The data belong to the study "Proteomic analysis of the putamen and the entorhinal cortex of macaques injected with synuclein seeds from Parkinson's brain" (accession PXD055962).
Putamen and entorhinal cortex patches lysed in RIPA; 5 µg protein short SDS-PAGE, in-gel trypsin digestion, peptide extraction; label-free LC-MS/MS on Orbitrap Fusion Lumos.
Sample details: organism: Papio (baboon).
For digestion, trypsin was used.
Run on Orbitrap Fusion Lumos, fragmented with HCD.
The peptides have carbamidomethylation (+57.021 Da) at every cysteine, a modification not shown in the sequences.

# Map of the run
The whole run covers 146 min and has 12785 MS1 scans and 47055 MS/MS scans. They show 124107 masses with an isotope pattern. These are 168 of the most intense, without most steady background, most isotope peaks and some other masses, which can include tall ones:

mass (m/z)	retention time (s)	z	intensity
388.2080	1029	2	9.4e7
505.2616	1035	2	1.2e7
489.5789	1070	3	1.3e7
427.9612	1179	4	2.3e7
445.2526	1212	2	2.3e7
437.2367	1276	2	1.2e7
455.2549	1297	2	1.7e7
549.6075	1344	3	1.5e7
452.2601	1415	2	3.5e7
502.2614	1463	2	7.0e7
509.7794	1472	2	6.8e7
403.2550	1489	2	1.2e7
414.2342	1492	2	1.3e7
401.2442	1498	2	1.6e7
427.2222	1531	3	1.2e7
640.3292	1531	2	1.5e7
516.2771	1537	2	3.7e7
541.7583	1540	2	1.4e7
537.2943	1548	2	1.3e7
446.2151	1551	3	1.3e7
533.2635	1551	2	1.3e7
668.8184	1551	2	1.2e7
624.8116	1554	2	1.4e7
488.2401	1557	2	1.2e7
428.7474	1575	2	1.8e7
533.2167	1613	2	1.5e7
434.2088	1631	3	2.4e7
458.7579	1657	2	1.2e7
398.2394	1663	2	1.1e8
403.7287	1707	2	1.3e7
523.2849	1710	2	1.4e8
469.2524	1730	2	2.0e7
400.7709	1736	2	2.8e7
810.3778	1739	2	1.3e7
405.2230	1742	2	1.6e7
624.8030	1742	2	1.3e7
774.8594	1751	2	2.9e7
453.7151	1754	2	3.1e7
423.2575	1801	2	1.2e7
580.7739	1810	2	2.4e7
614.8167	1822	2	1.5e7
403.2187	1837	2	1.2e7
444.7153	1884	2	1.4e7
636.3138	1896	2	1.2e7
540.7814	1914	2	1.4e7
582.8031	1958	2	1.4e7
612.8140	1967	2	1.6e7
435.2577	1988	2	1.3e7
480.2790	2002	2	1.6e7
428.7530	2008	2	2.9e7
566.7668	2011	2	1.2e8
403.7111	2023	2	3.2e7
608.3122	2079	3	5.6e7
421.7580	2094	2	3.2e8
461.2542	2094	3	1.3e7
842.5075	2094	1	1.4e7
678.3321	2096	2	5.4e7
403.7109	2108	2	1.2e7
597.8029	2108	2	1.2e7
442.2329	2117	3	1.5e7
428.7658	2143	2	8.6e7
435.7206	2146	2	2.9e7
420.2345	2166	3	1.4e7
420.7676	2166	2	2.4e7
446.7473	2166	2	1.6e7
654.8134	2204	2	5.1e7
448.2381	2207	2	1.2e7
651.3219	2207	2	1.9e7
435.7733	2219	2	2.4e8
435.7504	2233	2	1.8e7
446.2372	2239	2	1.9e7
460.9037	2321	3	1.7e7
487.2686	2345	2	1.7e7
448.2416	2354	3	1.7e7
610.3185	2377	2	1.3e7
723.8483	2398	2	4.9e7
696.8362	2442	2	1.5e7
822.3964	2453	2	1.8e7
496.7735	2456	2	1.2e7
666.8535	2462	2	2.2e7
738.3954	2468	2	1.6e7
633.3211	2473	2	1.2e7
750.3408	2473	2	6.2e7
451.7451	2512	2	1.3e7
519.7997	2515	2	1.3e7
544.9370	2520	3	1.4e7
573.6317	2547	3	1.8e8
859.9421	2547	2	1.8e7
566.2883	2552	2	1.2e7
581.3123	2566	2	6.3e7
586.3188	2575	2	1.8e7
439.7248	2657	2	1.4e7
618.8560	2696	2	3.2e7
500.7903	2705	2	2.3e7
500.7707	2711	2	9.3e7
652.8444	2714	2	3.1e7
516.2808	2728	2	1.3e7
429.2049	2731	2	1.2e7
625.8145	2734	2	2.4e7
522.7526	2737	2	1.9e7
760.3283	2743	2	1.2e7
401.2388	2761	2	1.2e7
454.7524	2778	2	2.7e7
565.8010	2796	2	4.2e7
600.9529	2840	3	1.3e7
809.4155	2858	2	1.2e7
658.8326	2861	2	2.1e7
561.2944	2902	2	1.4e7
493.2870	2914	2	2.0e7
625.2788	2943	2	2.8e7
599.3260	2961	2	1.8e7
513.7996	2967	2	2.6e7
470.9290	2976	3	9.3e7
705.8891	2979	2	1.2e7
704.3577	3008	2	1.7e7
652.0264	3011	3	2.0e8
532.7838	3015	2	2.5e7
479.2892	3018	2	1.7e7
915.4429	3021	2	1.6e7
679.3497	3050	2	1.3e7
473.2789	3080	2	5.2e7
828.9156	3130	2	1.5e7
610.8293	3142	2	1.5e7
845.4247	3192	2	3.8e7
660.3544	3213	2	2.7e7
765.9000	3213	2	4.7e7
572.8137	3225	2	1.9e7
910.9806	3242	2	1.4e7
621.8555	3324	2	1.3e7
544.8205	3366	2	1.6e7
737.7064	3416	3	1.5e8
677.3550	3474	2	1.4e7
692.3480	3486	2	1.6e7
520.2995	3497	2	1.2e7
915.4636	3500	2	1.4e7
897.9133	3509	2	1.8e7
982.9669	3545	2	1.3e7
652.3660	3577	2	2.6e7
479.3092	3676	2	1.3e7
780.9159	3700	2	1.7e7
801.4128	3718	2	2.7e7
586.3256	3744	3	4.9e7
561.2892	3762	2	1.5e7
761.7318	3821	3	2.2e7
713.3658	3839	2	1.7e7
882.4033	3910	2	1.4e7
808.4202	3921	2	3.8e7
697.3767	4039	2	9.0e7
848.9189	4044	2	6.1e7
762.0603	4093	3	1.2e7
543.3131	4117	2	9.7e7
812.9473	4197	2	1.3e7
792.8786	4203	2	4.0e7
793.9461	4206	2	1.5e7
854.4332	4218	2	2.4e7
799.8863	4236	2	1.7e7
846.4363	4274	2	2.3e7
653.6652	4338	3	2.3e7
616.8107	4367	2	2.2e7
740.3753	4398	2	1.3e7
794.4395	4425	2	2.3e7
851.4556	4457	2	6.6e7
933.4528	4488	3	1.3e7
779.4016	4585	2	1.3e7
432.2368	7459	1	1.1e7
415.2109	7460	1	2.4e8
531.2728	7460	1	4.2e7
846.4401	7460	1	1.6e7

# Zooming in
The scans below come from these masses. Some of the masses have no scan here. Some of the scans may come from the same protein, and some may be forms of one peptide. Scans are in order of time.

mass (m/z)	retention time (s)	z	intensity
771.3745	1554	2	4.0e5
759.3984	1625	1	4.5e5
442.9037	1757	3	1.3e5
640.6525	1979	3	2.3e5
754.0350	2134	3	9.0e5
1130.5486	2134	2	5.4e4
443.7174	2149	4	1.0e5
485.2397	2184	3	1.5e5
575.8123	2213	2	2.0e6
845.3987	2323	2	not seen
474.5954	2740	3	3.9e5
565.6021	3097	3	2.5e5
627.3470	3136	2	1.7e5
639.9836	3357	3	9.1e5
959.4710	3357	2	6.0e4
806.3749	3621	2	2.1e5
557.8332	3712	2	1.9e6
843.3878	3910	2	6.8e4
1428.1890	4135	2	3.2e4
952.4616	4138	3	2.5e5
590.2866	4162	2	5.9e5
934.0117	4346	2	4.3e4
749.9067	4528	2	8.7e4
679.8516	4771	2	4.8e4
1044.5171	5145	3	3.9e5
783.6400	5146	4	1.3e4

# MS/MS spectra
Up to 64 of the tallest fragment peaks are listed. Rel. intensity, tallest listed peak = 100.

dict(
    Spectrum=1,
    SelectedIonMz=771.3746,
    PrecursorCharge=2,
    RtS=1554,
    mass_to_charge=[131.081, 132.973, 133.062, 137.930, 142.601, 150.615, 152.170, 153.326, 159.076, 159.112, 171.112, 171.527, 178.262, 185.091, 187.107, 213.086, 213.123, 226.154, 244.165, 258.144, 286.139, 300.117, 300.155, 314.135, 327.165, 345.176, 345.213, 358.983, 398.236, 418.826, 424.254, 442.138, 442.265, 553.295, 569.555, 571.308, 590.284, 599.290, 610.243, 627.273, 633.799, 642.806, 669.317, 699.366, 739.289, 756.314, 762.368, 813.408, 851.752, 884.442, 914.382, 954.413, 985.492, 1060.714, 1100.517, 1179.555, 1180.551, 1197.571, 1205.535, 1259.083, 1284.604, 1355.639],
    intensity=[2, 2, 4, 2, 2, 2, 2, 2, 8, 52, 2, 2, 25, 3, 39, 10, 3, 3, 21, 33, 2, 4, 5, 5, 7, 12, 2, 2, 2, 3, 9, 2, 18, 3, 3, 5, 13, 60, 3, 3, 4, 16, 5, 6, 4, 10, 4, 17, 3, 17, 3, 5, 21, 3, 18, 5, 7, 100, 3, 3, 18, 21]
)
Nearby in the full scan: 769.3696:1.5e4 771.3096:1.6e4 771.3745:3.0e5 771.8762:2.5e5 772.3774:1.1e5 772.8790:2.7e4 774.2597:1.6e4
Assigned peaks: y2 (244.165); y3 (345.213); y4 (442.265); y5 (571.308); y6 (699.366); y7 (813.408); y8 (884.442); y9 (985.492); y10 (1100.517); y11 (1197.571); y11^2+ (599.290); y12 (1284.604); y12^2+ (642.806); y13 (1355.639); b2 (187.107); b3 (258.144); b4 (345.176); y2-18 (226.154); y4-18 (424.254); y5-18 (553.295); y11-18 (1179.555); y11-17 (1180.551); y11-18^2+ (590.284); y12-18^2+ (633.799); y13-18^2+ (669.317); b4-18 (327.165); b10-17 (954.413); a2 (159.112); prec-18^2+ (762.368); AS-28 internal (131.081); AS internal (159.076); VA internal (171.112); SP internal (185.091); PD internal (213.086); SPD internal (300.117); PDT internal (314.135); PDTANQ internal (627.273)
Leading candidate: SVASPDTANQEPTPK
Est. probability: 0.99
Next best: none in contention
From: Microtubule associated protein 1A (MAP1A, A0A096NSP2, Papio anubis)

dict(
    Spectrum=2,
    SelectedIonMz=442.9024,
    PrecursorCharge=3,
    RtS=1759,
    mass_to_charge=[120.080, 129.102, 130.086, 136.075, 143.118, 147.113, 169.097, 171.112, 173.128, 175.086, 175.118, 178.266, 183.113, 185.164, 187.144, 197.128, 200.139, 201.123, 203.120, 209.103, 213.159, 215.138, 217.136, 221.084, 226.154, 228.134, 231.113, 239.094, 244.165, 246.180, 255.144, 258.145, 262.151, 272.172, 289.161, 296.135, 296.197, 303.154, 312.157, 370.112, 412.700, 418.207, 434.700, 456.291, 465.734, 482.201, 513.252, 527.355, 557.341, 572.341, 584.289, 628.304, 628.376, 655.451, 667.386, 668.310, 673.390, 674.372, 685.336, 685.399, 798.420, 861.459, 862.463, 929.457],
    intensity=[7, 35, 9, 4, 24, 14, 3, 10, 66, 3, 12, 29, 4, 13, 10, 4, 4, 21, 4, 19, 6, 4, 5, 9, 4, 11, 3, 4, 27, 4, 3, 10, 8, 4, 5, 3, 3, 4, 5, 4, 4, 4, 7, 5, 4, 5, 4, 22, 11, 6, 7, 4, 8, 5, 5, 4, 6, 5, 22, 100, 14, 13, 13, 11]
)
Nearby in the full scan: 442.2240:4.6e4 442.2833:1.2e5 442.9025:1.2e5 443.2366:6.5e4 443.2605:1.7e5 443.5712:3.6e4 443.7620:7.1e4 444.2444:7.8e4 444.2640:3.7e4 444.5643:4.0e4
Assigned peaks: y1 (175.118); y2 (289.161); y4 (513.252); y5 (584.289); y6 (685.336); y7 (798.420); y8 (929.457); b2 (171.112); y6-17 (668.310); a2 (143.118)
Leading candidate: AVAGVMITASHNR
Est. probability: 0.99
Next best: none in contention
From: Glucose 1,6-bisphosphate synthase (PGM2L1, A0A096MUB3, Papio anubis)
Likely interfering peptide: TVGATALPR, charge 2, m/z 443.26; its peaks: b2 (201.123); b3 (258.145); y2 (272.172); y4 (456.291); y5 (557.341); y6 (628.376); y7 (685.399)

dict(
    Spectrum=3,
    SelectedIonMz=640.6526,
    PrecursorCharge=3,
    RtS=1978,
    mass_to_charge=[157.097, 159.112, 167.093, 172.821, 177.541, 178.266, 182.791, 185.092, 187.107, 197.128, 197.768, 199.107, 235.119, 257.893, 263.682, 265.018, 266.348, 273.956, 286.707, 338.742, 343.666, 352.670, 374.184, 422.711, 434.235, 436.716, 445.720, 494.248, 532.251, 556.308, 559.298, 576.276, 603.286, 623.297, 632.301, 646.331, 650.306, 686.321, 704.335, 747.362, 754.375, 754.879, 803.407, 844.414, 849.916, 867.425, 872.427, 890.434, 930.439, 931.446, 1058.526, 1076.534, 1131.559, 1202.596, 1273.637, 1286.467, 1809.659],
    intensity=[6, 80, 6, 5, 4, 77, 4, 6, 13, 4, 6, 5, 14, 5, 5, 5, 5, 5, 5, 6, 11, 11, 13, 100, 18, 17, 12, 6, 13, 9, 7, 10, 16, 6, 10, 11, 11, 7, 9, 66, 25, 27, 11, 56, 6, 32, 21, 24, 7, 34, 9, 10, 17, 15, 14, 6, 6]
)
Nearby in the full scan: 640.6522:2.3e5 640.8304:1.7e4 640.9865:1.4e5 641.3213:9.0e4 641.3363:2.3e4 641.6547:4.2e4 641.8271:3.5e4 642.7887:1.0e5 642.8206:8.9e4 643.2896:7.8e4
Assigned peaks: y4 (434.235); y6 (650.306); y7 (747.362); y7^2+ (374.184); y8 (844.414); y8^2+ (422.711); y9 (931.446); y11 (1131.559); y12 (1202.596); y13 (1273.637); y15^2+ (754.375); y17^2+ (867.425); b2 (187.107); b9 (890.434); b9^2+ (445.720); b11 (1076.534); y6-18 (632.301); b9-18 (872.427); b9-18^2+ (436.716); b11-18 (1058.526); a2 (159.112); SP-28 internal (157.097); SP internal (185.092); VP internal (197.128); PT internal (199.107); PH internal (235.119); PEPHA internal (532.251); PEPHAA internal (603.286); y15^2+ M+1 (754.879)
Leading candidate: SVPEPHAATVSPPTDGTTR
Est. probability: 0.99
Next best: none in contention
From: Microtubule associated protein 1A (MAP1A, A0A096NSP2, Papio anubis)

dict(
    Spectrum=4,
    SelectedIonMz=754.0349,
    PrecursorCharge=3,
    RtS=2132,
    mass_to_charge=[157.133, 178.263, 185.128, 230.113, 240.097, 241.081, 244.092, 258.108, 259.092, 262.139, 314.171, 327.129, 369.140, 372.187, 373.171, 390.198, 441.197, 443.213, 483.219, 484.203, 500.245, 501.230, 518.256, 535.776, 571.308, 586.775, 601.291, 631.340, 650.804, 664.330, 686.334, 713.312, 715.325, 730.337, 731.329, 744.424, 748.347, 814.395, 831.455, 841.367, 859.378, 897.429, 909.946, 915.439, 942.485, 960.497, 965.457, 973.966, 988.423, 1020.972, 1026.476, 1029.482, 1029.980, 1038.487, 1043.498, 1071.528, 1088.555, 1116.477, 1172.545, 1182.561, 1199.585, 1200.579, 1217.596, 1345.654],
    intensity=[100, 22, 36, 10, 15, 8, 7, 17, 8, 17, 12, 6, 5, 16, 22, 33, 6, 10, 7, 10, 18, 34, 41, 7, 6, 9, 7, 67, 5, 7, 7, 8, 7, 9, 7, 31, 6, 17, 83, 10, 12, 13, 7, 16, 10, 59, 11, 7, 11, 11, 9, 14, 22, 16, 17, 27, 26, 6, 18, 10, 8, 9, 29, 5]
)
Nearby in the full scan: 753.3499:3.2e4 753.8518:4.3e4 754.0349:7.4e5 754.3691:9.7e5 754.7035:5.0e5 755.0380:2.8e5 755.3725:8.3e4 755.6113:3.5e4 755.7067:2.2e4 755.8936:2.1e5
Assigned peaks: y2 (262.139); y3 (390.198); y4 (518.256); y5 (631.340); y6 (744.424); y7 (831.455); y8 (960.497); y9 (1088.555); y10 (1217.596); y11 (1345.654); y16^2+ (973.966); y17^2+ (1038.487); b2 (185.128); b3 (314.171); b4 (443.213); b5 (571.308); b6 (686.334); b7 (814.395); b8 (915.439); b9 (1043.498); b10 (1172.545); b10^2+ (586.775); b11^2+ (650.804); b12^2+ (715.325); y3-18 (372.187); y3-17 (373.171); y4-18 (500.245); y4-17 (501.230); y8-18 (942.485); y9-17 (1071.528); y9-18^2+ (535.776); y10-18 (1199.585); y10-17 (1200.579); y11-18^2+ (664.330); y16-17^2+ (965.457); y17-18^2+ (1029.482); y17-17^2+ (1029.980); b8-18 (897.429); b9-17 (1026.476); a2 (157.133); QT internal (230.113); QE-18 internal (240.097); EE-18 internal (241.081); DQ internal (244.092); QE internal (258.108); EE internal (259.092)
Leading candidate: ALEEKDQTQEQESLLQQDK
Est. probability: 0.99
Next best: none in contention
From: Microtubule associated protein 1A (MAP1A, A0A096NSP2, Papio anubis)

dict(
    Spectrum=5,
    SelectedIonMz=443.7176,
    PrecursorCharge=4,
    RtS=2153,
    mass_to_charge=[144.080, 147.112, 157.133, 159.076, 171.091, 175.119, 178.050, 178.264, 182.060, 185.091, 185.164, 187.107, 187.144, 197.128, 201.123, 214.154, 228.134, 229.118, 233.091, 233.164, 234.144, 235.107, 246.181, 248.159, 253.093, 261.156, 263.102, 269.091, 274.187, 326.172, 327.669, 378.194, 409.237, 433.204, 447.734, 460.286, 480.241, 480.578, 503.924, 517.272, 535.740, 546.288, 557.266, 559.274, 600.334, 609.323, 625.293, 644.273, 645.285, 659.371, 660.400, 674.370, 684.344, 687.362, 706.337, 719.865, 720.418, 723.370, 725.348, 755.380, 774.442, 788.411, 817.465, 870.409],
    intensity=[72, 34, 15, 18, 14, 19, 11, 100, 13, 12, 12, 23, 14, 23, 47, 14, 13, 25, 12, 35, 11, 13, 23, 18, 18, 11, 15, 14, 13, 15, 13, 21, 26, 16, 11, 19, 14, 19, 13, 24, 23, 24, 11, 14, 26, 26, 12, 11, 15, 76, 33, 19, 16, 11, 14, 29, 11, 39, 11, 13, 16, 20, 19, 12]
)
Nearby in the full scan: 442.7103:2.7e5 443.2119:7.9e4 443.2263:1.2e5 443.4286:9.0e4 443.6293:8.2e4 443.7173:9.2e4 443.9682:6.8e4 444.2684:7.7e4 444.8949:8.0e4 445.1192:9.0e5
Assigned peaks: y1 (175.119); y2 (274.187); y4 (517.272); y5^2+ (327.669); y6 (755.380); y6^2+ (378.194); y7 (870.409); y12^2+ (719.865); y12^3+ (480.241); y13^3+ (503.924); b2 (263.102); a2 (235.107); y12^3+ M+1 (480.578)
Leading candidate: FDAPFRPADTHNEVR
Est. probability: 0.90
Next best: none in contention
From: Metabotropic glutamate receptor 2 (GRM2, A0A096NYH1, Papio anubis)

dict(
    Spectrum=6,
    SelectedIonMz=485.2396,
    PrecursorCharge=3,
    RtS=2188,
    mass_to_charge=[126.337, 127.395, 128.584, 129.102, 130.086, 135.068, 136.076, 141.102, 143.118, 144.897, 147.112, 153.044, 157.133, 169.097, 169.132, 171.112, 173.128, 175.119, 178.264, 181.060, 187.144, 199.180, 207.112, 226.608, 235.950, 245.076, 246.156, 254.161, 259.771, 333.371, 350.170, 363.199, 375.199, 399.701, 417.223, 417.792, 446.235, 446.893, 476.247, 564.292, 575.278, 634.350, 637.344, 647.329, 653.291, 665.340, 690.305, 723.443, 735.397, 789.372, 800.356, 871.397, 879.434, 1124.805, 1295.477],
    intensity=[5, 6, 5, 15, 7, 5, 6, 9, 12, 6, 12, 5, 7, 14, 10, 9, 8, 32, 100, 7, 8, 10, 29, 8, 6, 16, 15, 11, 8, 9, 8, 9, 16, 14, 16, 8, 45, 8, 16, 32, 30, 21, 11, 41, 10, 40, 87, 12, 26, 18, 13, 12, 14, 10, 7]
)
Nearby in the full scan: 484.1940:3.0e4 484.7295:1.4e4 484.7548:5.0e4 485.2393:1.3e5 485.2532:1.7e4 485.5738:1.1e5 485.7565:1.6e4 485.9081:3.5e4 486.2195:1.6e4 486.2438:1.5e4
Assigned peaks: y1 (175.119); y2 (246.156); y3 (375.199); y4 (446.235); y5 (575.278); y6 (690.305); y7 (789.372); b2 (254.161); b3 (417.223); b4 (564.292); b5 (665.340); b7 (879.434); b5-18 (647.329); a5 (637.344); DE internal (245.076); immonium Y (136.076)
Leading candidate: RPYFTVDEAEAR
Est. probability: 0.99
Next best: none in contention
From: Nectin-1 (NECTIN1, A0A2I3M0V8, Papio anubis)

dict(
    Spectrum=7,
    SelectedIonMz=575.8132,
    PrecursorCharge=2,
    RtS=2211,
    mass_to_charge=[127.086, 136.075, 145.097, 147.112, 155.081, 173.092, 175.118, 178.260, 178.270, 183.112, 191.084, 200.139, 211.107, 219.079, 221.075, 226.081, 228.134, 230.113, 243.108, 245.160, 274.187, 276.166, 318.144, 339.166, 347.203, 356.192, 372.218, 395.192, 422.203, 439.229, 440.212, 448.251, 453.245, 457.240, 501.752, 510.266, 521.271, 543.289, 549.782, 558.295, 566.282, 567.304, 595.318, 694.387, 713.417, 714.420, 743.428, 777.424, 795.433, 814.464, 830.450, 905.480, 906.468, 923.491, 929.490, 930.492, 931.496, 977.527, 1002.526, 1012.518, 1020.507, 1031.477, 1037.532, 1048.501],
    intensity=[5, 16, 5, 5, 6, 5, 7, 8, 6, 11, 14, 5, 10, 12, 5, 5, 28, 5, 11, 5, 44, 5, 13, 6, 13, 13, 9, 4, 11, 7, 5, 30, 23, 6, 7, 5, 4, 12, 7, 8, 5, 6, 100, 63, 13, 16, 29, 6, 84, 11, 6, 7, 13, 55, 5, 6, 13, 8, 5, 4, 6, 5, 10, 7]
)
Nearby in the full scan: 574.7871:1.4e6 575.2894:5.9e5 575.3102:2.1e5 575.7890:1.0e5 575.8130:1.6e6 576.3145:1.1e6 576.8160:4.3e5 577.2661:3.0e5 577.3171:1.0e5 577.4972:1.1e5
Assigned peaks: y1 (175.118); y2 (276.166); y3 (347.203); y4 (448.251); y5 (595.318); y6 (694.387); y7 (795.433); y8 (923.491); y9 (1037.532); b2 (228.134); b3 (356.192); b4 (457.240); y7-18 (777.424); y8-18 (905.480); y8-17 (906.468); y8-18^2+ (453.245); y9-17 (1020.507); y9-18^2+ (510.266); b2-17 (211.107); b3-17 (339.166); b4-18 (439.229); b4-17 (440.212); a2 (200.139); prec-17^2+ (567.304); TA-28 internal (145.097); TA-18 internal (155.081); TA internal (173.092); QT internal (230.113); NQ internal (243.108)
Leading candidate: LNQTVFTATR
Est. probability: 0.99
Next best: none in contention
From: Cytochrome c oxidase subunit 2 (MT-CO2, P68297, Papio anubis)

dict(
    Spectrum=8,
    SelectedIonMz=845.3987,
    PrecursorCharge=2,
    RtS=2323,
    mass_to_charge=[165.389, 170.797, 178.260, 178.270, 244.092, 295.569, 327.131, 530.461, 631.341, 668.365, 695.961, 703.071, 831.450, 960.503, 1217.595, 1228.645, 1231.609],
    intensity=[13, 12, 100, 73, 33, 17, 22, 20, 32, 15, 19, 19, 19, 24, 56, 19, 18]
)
Compared with scan 4, this peptide measures about 570.30 Da lighter. Shared peaks include scan 4's y5, y7, y8 and y10. Moved by the same mass: that scan's b7 to 244.092 (b2 here).
Assigned peaks: y5 (631.341); y7 (831.450); y8 (960.503); y10 (1217.595); b2 (244.092); b3-18 (327.131)
Leading candidate: DQTQEQESLLQQDK
Est. probability: 0.90
Next best: none in contention
From: Microtubule associated protein 1A (MAP1A, A0A096NSP2, Papio anubis)

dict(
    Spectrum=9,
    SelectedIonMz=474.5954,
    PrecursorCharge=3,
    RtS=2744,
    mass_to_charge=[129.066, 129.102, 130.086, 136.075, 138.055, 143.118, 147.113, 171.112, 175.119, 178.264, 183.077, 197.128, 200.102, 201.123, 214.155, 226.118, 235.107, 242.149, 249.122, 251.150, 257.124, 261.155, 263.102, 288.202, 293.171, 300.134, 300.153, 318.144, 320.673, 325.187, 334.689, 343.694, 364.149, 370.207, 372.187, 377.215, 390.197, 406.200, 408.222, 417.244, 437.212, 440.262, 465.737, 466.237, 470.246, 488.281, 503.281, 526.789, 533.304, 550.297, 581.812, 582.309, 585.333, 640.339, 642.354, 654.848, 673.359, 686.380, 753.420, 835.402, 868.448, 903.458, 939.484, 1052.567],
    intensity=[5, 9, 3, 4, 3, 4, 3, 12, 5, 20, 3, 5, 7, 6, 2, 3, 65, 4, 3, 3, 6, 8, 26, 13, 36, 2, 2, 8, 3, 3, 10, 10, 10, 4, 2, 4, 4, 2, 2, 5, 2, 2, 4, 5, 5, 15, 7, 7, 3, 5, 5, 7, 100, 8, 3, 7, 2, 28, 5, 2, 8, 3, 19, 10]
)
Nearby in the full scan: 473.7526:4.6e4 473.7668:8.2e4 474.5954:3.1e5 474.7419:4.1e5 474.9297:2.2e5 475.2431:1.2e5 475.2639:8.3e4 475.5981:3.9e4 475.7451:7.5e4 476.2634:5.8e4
Assigned peaks: y1 (147.113); y2 (261.155); y3 (390.197); y4 (503.281); y5 (640.339); y5^2+ (320.673); y6 (753.420); y6^2+ (377.215); y7 (868.448); y8 (939.484); y8^2+ (470.246); y9 (1052.567); y9^2+ (526.789); y12^2+ (654.848); b2 (171.112); b3 (242.149); b4 (370.207); y1-18 (129.102); y1-17 (130.086); y3-18 (372.187); y10-18^2+ (581.812); y10-17^2+ (582.309); a2 (143.118); a3 (214.155); GAQ internal (257.124); LAD internal (300.153); ADLH internal (437.212)
Leading candidate: LGAQLADLHLENK
Est. probability: 0.99
Next best: none in contention
From: protein-ribulosamine 3-kinase (FN3KRP, A0A096NTQ1, Papio anubis)
Likely interfering peptide: DFTPAELR, charge 2, m/z 474.74; its peaks: y1 (175.119); b2 (263.102); y2 (288.202); b3 (364.149); y3 (417.244); y4 (488.281); y5 (585.333); y6 (686.380)

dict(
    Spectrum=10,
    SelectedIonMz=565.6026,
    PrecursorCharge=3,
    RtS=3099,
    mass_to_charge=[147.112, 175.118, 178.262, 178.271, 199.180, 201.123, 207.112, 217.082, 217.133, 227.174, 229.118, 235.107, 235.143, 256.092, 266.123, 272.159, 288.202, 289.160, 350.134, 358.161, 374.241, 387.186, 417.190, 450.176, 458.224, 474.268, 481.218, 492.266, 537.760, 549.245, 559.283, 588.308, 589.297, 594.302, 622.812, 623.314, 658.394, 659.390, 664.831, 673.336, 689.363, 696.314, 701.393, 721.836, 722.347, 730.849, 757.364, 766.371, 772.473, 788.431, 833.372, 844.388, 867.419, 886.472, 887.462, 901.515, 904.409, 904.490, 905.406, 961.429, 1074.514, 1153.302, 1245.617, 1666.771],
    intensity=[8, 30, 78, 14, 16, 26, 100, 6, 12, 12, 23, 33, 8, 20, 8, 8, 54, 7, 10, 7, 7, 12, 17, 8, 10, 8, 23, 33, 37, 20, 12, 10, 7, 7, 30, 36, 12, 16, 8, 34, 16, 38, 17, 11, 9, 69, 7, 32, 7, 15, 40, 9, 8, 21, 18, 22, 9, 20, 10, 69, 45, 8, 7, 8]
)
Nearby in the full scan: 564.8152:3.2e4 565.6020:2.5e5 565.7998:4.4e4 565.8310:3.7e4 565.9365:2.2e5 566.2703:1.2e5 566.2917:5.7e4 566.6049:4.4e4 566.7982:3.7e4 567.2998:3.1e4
Assigned peaks: y1 (175.118); y3 (450.176); y4 (549.245); y5 (696.314); y6 (833.372); y6^2+ (417.190); y7 (904.409); y8 (961.429); y8^2+ (481.218); y9 (1074.514); y9^2+ (537.760); y10^2+ (594.302); y11^2+ (622.812); y12^2+ (673.336); y13^2+ (730.849); y14^2+ (766.371); b2 (235.107); b3 (350.134); b12 (1245.617); b12^2+ (623.314); y4-18^2+ (266.123); y14-18^2+ (757.364); a2 (207.112); LL-28 internal (199.180); DT internal (217.082); LL internal (227.174); TGL internal (272.159); DTGL internal (387.186); y7 M+1 (905.406)
Leading candidate: YADTGLLGAHFVCDR
Est. probability: 0.99
Next best: none in contention
From: Cytochrome b-c1 complex subunit 1, mitochondrial (UQCRC1, A0A096MPR9, Papio anubis)

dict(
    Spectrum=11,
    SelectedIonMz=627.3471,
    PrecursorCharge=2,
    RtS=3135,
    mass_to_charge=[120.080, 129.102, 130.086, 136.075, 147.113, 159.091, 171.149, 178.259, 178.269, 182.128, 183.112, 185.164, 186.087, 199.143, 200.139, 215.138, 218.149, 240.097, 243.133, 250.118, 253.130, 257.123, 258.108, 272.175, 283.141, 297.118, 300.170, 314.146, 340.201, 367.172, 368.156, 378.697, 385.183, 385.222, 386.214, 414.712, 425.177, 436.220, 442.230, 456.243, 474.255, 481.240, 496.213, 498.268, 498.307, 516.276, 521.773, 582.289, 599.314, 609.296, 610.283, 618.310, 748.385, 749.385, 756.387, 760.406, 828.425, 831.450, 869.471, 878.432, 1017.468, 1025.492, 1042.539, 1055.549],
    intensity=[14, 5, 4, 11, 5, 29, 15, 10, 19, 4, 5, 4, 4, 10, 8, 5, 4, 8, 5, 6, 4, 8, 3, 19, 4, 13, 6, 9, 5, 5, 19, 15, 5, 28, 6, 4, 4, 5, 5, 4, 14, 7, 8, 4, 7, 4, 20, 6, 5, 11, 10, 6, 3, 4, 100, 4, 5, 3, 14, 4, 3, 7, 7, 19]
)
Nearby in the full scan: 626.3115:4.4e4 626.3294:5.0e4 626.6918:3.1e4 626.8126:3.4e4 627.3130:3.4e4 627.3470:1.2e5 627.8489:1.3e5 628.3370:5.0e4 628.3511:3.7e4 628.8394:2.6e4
Assigned peaks: y1 (147.113); y4 (474.255); y7 (756.387); y7^2+ (378.697); y8 (869.471); y9 (1055.549); b2 (199.143); b3 (385.222); b4 (498.307); y1-18 (129.102); y1-17 (130.086); y4-18 (456.243); a2 (171.149); AN internal (186.087); WL-28 internal (272.175); PAN internal (283.141); WL internal (300.170); PANPT internal (481.240); PANPTE internal (610.283); immonium W (159.091)
Leading candidate: VVWLPANPTEK
Est. probability: 0.99
Next best: none in contention
From: Microtubule associated protein 1A (MAP1A, A0A096NSP2, Papio anubis)

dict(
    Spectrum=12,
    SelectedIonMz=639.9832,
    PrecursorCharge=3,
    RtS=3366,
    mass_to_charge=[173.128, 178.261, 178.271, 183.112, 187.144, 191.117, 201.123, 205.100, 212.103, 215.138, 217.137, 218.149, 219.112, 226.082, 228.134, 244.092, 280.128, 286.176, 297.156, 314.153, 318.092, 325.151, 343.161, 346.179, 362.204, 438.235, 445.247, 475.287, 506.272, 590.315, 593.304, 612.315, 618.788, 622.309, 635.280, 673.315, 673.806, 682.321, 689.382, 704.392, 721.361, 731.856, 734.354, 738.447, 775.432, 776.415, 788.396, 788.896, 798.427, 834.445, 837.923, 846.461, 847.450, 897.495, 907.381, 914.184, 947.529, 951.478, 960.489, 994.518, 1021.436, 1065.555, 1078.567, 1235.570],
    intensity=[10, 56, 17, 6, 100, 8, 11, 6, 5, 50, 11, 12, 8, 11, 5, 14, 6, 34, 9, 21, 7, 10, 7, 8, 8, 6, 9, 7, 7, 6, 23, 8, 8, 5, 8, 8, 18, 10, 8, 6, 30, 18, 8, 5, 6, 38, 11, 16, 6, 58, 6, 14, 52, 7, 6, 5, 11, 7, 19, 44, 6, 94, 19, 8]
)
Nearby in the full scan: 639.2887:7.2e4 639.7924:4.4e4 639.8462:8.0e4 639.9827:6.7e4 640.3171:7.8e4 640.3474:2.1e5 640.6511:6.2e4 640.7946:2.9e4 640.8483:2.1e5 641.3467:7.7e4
Assigned peaks: y2 (218.149); y7 (907.381); y8 (1021.436); y10 (1235.570); y11^2+ (682.321); y12^2+ (731.856); y13^2+ (788.396); y14^2+ (837.923); b2 (244.092); b3 (343.161); b8 (897.495); y2-17 (201.123); y11-18^2+ (673.315); y11-17^2+ (673.806); b2-18 (226.082); b3-18 (325.151); b4-18 (438.235); b9-17 (994.518); y13^2+ M+1 (788.896)
Leading candidate: ENVLVQTLNHEMYEAK
Est. probability: 0.99
Next best: none in contention
From: Amine oxidase (MAOB, A0A096P0S6, Papio anubis)
Likely interfering peptide: TLAFASVDLTNK, charge 2, m/z 640.35; its peaks: b2 (215.138); b3 (286.176); y3 (362.204); y4 (475.287); y5 (590.315); y6 (689.382); y7 (776.415); y8 (847.450); y10 (1065.555)

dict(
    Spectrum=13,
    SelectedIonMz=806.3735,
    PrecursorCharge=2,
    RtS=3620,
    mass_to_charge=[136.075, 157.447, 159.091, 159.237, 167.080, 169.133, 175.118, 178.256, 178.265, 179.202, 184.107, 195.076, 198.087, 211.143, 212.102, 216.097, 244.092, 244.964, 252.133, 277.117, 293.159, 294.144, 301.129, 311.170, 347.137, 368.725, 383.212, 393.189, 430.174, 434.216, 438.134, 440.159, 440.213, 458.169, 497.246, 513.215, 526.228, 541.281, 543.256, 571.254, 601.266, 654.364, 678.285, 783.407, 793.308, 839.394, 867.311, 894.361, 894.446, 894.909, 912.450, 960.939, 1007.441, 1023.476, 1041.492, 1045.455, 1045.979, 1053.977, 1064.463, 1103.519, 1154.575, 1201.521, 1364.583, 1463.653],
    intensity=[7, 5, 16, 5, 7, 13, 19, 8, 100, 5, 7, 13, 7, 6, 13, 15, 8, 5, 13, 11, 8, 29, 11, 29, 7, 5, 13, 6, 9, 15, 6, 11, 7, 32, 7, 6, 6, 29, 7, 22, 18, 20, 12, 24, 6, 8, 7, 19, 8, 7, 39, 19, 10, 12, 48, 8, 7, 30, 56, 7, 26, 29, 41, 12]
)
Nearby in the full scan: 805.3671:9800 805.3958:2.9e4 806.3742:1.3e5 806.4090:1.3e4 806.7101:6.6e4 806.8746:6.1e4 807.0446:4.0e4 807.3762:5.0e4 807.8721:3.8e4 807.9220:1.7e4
Assigned peaks: y1 (175.118); y3 (383.212); y5 (541.281); y6 (654.364); y7 (783.407); y8 (912.450); y9 (1041.492); y10 (1154.575); b4 (458.169); b5 (571.254); y8-18 (894.446); y9-18 (1023.476); b4-18 (440.159); a4 (430.174); a5 (543.256); MSQ internal (347.137)
Leading candidate: [Gln->pyro-Glu]-QMSQLEEELGTAHR
Est. probability: 0.99
Next best: none in contention
From: PTPRF interacting protein alpha 3 (PPFIA3, A0A0A0MW11, Papio anubis)

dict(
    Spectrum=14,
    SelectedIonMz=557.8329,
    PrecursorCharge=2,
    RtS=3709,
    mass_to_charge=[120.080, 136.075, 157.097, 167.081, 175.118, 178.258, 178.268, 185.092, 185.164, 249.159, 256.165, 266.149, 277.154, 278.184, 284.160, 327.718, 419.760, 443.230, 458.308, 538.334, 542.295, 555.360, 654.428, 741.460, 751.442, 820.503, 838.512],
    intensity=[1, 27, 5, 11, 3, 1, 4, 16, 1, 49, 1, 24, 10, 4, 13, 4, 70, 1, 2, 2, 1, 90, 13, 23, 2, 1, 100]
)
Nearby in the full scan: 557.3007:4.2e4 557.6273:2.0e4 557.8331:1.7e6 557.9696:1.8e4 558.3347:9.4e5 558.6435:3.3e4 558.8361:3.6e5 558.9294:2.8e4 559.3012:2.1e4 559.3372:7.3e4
Assigned peaks: y1 (175.118); y4 (458.308); y5 (555.360); y5^2+ (278.184); y6 (654.428); y6^2+ (327.718); y7 (741.460); y8 (838.512); y8^2+ (419.760); b2 (277.154); y5-17 (538.334); y8-18 (820.503); b4-18 (443.230); b5-18 (542.295); a2 (249.159); PS-28 internal (157.097); PS-18 internal (167.081); PS internal (185.092); PSV-18 internal (266.149); PSV internal (284.160); immonium Y (136.075)
Leading candidate: YLPSVPGLLR
Est. probability: 0.99
Next best: none in contention
From: Amine oxidase (MAOB, A0A096P0S6, Papio anubis)

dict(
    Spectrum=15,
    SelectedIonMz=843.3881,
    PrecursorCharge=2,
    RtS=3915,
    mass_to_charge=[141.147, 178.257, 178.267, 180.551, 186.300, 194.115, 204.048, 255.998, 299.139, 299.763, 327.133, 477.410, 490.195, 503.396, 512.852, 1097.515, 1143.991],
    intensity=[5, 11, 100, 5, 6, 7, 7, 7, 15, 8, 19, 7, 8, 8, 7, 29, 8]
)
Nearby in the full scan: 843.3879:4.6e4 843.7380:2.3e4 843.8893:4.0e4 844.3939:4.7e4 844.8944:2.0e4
Assigned peaks: y9 (1097.515); b2 (327.133); b3 (490.195); a2 (299.139)
Leading candidate: YYYVPADFVEYEK
Est. probability: 0.90
Next best: none in contention
From: Phosphorylase b kinase regulatory subunit (PHKB, A0A2I3LIY6, Papio anubis)

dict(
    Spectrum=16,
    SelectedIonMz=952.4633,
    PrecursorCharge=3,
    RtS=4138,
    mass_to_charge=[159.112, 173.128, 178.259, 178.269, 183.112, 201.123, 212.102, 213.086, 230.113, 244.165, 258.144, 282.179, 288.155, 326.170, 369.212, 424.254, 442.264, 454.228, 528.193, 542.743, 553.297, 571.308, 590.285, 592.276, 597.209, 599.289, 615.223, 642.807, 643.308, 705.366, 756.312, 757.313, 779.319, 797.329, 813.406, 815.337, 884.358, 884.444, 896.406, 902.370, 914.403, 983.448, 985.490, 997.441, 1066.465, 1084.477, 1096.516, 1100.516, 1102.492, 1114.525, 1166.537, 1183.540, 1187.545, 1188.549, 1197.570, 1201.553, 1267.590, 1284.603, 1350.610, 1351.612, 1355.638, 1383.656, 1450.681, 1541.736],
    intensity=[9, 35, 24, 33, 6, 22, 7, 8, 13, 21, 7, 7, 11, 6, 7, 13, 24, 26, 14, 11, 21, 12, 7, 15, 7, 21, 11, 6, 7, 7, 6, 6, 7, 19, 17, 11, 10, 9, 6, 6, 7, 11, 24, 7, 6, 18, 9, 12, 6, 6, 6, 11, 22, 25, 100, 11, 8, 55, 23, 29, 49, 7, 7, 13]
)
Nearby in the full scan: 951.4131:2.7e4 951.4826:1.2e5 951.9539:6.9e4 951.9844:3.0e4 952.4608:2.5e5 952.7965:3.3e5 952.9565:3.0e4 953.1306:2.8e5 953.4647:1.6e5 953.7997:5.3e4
Relative to scan 1, this peptide measures about 1313.63 Da heavier. Shared peaks include scan 1's y8, y9, y10, y11, y11^2+, y12, y12^2+ and y13.
Assigned peaks: y2 (244.165); y4 (442.264); y5 (571.308); y7 (813.406); y8 (884.444); y9 (985.490); y10 (1100.516); y11 (1197.570); y11^2+ (599.289); y12 (1284.603); y12^2+ (642.807); y13 (1355.638); y15 (1541.736); b2 (201.123); b3 (288.155); b8 (815.337); b9 (902.370); b11 (1102.492); b12 (1201.553); y4-18 (424.254); y5-18 (553.297); y11-18^2+ (590.285); b2-18 (183.112); b8-18 (797.329); b9-18 (884.358); b10-18 (997.441); b11-18 (1084.477); b12-18 (1183.540); b14-18 (1383.656); a2 (173.128); PD internal (213.086); SVA internal (258.144); PDDAE internal (528.193); PDDAES internal (615.223); y12^2+ M+1 (643.308)
Leading candidate: SLSPDDAESLSVLSVASPDTANQEPTPK
Est. probability: 0.99
Next best: none in contention
From: Microtubule associated protein 1A (MAP1A, A0A096NSP2, Papio anubis)

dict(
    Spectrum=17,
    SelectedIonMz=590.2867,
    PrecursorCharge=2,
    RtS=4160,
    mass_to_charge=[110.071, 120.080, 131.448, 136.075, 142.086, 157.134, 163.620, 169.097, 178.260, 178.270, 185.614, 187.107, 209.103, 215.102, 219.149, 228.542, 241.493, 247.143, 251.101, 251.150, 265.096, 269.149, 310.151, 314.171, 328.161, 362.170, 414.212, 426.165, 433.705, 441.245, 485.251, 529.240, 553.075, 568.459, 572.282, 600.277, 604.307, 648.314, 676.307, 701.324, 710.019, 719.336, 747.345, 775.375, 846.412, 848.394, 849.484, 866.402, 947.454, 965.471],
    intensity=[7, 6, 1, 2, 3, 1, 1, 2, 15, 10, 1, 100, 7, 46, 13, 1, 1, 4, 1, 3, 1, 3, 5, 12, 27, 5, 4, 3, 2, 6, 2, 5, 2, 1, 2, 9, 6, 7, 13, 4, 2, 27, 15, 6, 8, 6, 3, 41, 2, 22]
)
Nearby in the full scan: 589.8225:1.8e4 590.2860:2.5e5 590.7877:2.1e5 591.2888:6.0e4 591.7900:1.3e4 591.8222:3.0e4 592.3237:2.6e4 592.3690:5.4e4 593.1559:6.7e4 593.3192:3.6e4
Assigned peaks: y3 (328.161); y4 (441.245); y5 (604.307); y6 (719.336); y7 (866.402); y7^2+ (433.705); y8 (965.471); b2 (215.102); b3 (314.171); y3-18 (310.151); y6-18 (701.324); y7-18 (848.394); y8-18 (947.454); a2 (187.107); HA internal (209.103); VF-28 internal (219.149); VF internal (247.143); LH internal (251.150); VFD internal (362.170); YLH internal (414.212); FDY internal (426.165); YLHA internal (485.251); DYLH internal (529.240); immonium H (110.071); immonium F (120.080); immonium Y (136.075)
Leading candidate: DVVFDYLHAT
Est. probability: 0.99
Next best: none in contention
From: Cytochrome b-c1 complex subunit 1, mitochondrial (UQCRC1, A0A096MPR9, Papio anubis)

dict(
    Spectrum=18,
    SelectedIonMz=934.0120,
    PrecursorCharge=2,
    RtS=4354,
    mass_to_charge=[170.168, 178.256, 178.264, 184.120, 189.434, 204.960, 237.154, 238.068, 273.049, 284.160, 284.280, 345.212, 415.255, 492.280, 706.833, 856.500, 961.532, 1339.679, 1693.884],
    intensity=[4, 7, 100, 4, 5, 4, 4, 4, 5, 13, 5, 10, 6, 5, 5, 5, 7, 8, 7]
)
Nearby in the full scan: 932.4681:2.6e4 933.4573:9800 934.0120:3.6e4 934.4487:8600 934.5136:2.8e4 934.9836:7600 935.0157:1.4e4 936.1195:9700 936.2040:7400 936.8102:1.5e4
Assigned peaks: y3 (345.212); y4 (492.280); y9 (961.532); y12 (1339.679); b4 (415.255); b3-18 (284.160)
Leading candidate: STLLLYQSPTTGLFPTK
Est. probability: 0.90
Next best: none in contention
From: Phosphorylase b kinase regulatory subunit (PHKB, A0A2I3LIY6, Papio anubis)

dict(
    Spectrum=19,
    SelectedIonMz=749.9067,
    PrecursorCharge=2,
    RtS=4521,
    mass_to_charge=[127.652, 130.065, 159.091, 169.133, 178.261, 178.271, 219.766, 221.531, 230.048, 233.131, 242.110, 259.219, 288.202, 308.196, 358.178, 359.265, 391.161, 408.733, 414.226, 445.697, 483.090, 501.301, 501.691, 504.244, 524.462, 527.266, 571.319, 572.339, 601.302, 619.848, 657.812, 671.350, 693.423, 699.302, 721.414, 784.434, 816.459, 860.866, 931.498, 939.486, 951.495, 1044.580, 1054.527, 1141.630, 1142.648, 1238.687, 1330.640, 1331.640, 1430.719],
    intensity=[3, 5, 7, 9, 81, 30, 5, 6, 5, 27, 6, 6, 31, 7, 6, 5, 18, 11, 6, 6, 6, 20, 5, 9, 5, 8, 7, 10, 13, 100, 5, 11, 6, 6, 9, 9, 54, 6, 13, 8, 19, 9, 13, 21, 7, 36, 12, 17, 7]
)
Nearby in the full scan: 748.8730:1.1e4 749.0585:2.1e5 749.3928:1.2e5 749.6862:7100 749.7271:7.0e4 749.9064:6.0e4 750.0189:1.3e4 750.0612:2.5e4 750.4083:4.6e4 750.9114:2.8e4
Assigned peaks: y2 (288.202); y6 (671.350); y7 (784.434); y8 (931.498); y9 (1044.580); y10 (1141.630); y10^2+ (571.319); y11 (1238.687); y11^2+ (619.848); b3 (358.178); a2 (233.131); LPP internal (308.196)
Leading candidate: M[Oxidation]LPPLFLNPGDLR
Est. probability: 0.99
Next best: none in contention
From: Cytochrome c oxidase subunit 2 (MT-CO2, P68297, Papio anubis)

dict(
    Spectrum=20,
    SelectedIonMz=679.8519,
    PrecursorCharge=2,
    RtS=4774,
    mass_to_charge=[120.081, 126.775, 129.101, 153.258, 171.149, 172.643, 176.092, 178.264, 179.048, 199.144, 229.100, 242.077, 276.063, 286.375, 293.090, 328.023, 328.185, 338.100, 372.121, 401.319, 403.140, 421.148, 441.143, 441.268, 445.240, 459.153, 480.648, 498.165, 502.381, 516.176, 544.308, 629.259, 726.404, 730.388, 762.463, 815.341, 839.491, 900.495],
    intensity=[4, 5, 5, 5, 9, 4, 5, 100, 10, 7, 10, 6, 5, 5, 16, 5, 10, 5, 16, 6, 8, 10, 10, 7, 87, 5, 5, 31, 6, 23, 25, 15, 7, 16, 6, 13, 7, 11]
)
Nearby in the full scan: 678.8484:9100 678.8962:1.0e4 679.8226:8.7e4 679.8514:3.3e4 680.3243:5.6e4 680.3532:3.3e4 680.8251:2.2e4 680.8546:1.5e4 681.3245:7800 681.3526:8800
Assigned peaks: y1 (179.048); y2 (293.090); y3 (421.148); b2 (199.144); b3 (328.185); b4 (441.268); b7 (726.404); b8 (839.491); y2-17 (276.063); y3-18 (403.140); a2 (171.149)
Leading candidate: VVELLGDIVQNC
Est. probability: 0.99
Next best: none in contention
From: Cytochrome b-c1 complex subunit 1, mitochondrial (UQCRC1, A0A096MPR9, Papio anubis)

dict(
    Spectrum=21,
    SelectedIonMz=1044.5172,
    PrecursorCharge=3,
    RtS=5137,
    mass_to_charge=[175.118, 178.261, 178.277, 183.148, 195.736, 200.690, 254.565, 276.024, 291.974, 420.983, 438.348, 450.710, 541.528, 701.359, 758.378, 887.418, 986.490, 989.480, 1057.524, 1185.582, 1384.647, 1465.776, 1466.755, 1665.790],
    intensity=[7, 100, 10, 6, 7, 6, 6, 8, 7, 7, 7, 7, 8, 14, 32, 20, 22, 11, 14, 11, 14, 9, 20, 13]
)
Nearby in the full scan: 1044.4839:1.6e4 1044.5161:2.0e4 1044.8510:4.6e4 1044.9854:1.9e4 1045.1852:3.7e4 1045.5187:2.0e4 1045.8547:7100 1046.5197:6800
Assigned peaks: y1 (175.118); y6 (701.359); y7 (758.378); y8 (887.418); y9 (986.490); y10 (1057.524); y11 (1185.582); y14 (1466.755); b8 (989.480); b15 (1665.790)
Leading candidate: DVVFDYLHATAFQGTPLAQAVEGPSENVR
Est. probability: 0.90
Next best: none in contention
From: Cytochrome b-c1 complex subunit 1, mitochondrial (UQCRC1, A0A096MPR9, Papio anubis)

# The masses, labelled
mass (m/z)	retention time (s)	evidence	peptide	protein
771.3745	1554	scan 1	SVASPDTANQEPTPK	MAP1A
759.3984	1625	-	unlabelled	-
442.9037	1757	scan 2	AVAGVMITASHNR	PGM2L1
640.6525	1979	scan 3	SVPEPHAATVSPPTDGTTR	MAP1A
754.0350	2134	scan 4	ALEEKDQTQEQESLLQQDK	MAP1A
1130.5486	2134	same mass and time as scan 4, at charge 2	ALEEKDQTQEQESLLQQDK	MAP1A
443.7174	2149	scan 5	FDAPFRPADTHNEVR	GRM2
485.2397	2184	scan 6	RPYFTVDEAEAR	NECTIN1
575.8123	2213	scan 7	LNQTVFTATR	MT-CO2
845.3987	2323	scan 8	DQTQEQESLLQQDK	MAP1A
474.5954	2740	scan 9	LGAQLADLHLENK	FN3KRP
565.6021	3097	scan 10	YADTGLLGAHFVCDR	UQCRC1
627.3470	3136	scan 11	VVWLPANPTEK	MAP1A
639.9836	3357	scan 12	ENVLVQTLNHEMYEAK	MAOB
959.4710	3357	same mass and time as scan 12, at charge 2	ENVLVQTLNHEMYEAK	MAOB
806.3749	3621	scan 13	[Gln->pyro-Glu]-QMSQLEEELGTAHR	PPFIA3
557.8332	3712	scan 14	YLPSVPGLLR	MAOB
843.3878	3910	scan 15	YYYVPADFVEYEK	PHKB
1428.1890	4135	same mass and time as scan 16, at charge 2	SLSPDDAESLSVLSVASPDTANQEPTPK	MAP1A
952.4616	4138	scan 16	SLSPDDAESLSVLSVASPDTANQEPTPK	MAP1A
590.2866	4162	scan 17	DVVFDYLHAT	UQCRC1
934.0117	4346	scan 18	STLLLYQSPTTGLFPTK	PHKB
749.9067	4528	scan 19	M[Oxidation]LPPLFLNPGDLR	MT-CO2
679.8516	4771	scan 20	VVELLGDIVQNC	UQCRC1
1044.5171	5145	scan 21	DVVFDYLHATAFQGTPLAQAVEGPSENVR	UQCRC1
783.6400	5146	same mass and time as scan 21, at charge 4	DVVFDYLHATAFQGTPLAQAVEGPSENVR	UQCRC1

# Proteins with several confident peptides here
- Scans 1, 3, 4, 8, 11 and 16: 6 peptides of Microtubule associated protein 1A (MAP1A, A0A096NSP2, Papio anubis). These scans cover residues 251-261, 1144-1171, 1254-1272 and 1586-1604 of its 2818 residues.
- Scans 7 and 19: 2 peptides of Cytochrome c oxidase subunit 2 (MT-CO2, P68297, Papio anubis). These scans cover residues 122-134 and 179-188 of its 227 residues.
- Scans 10, 17, 20 and 21: 4 peptides of Cytochrome b-c1 complex subunit 1, mitochondrial (UQCRC1, A0A096MPR9, Papio anubis). These scans cover residues 143-154, 181-209 and 348-362 of its 480 residues.
- Scans 12 and 14: 2 peptides of Amine oxidase (MAOB, A0A096P0S6, Papio anubis). These scans cover residues 235-250 and 477-486 of its 512 residues.
- Scans 15 and 18: 2 peptides of Phosphorylase b kinase regulatory subunit (PHKB, A0A2I3LIY6, Papio anubis). These scans cover residues 58-74 and 409-421 of its 1093 residues.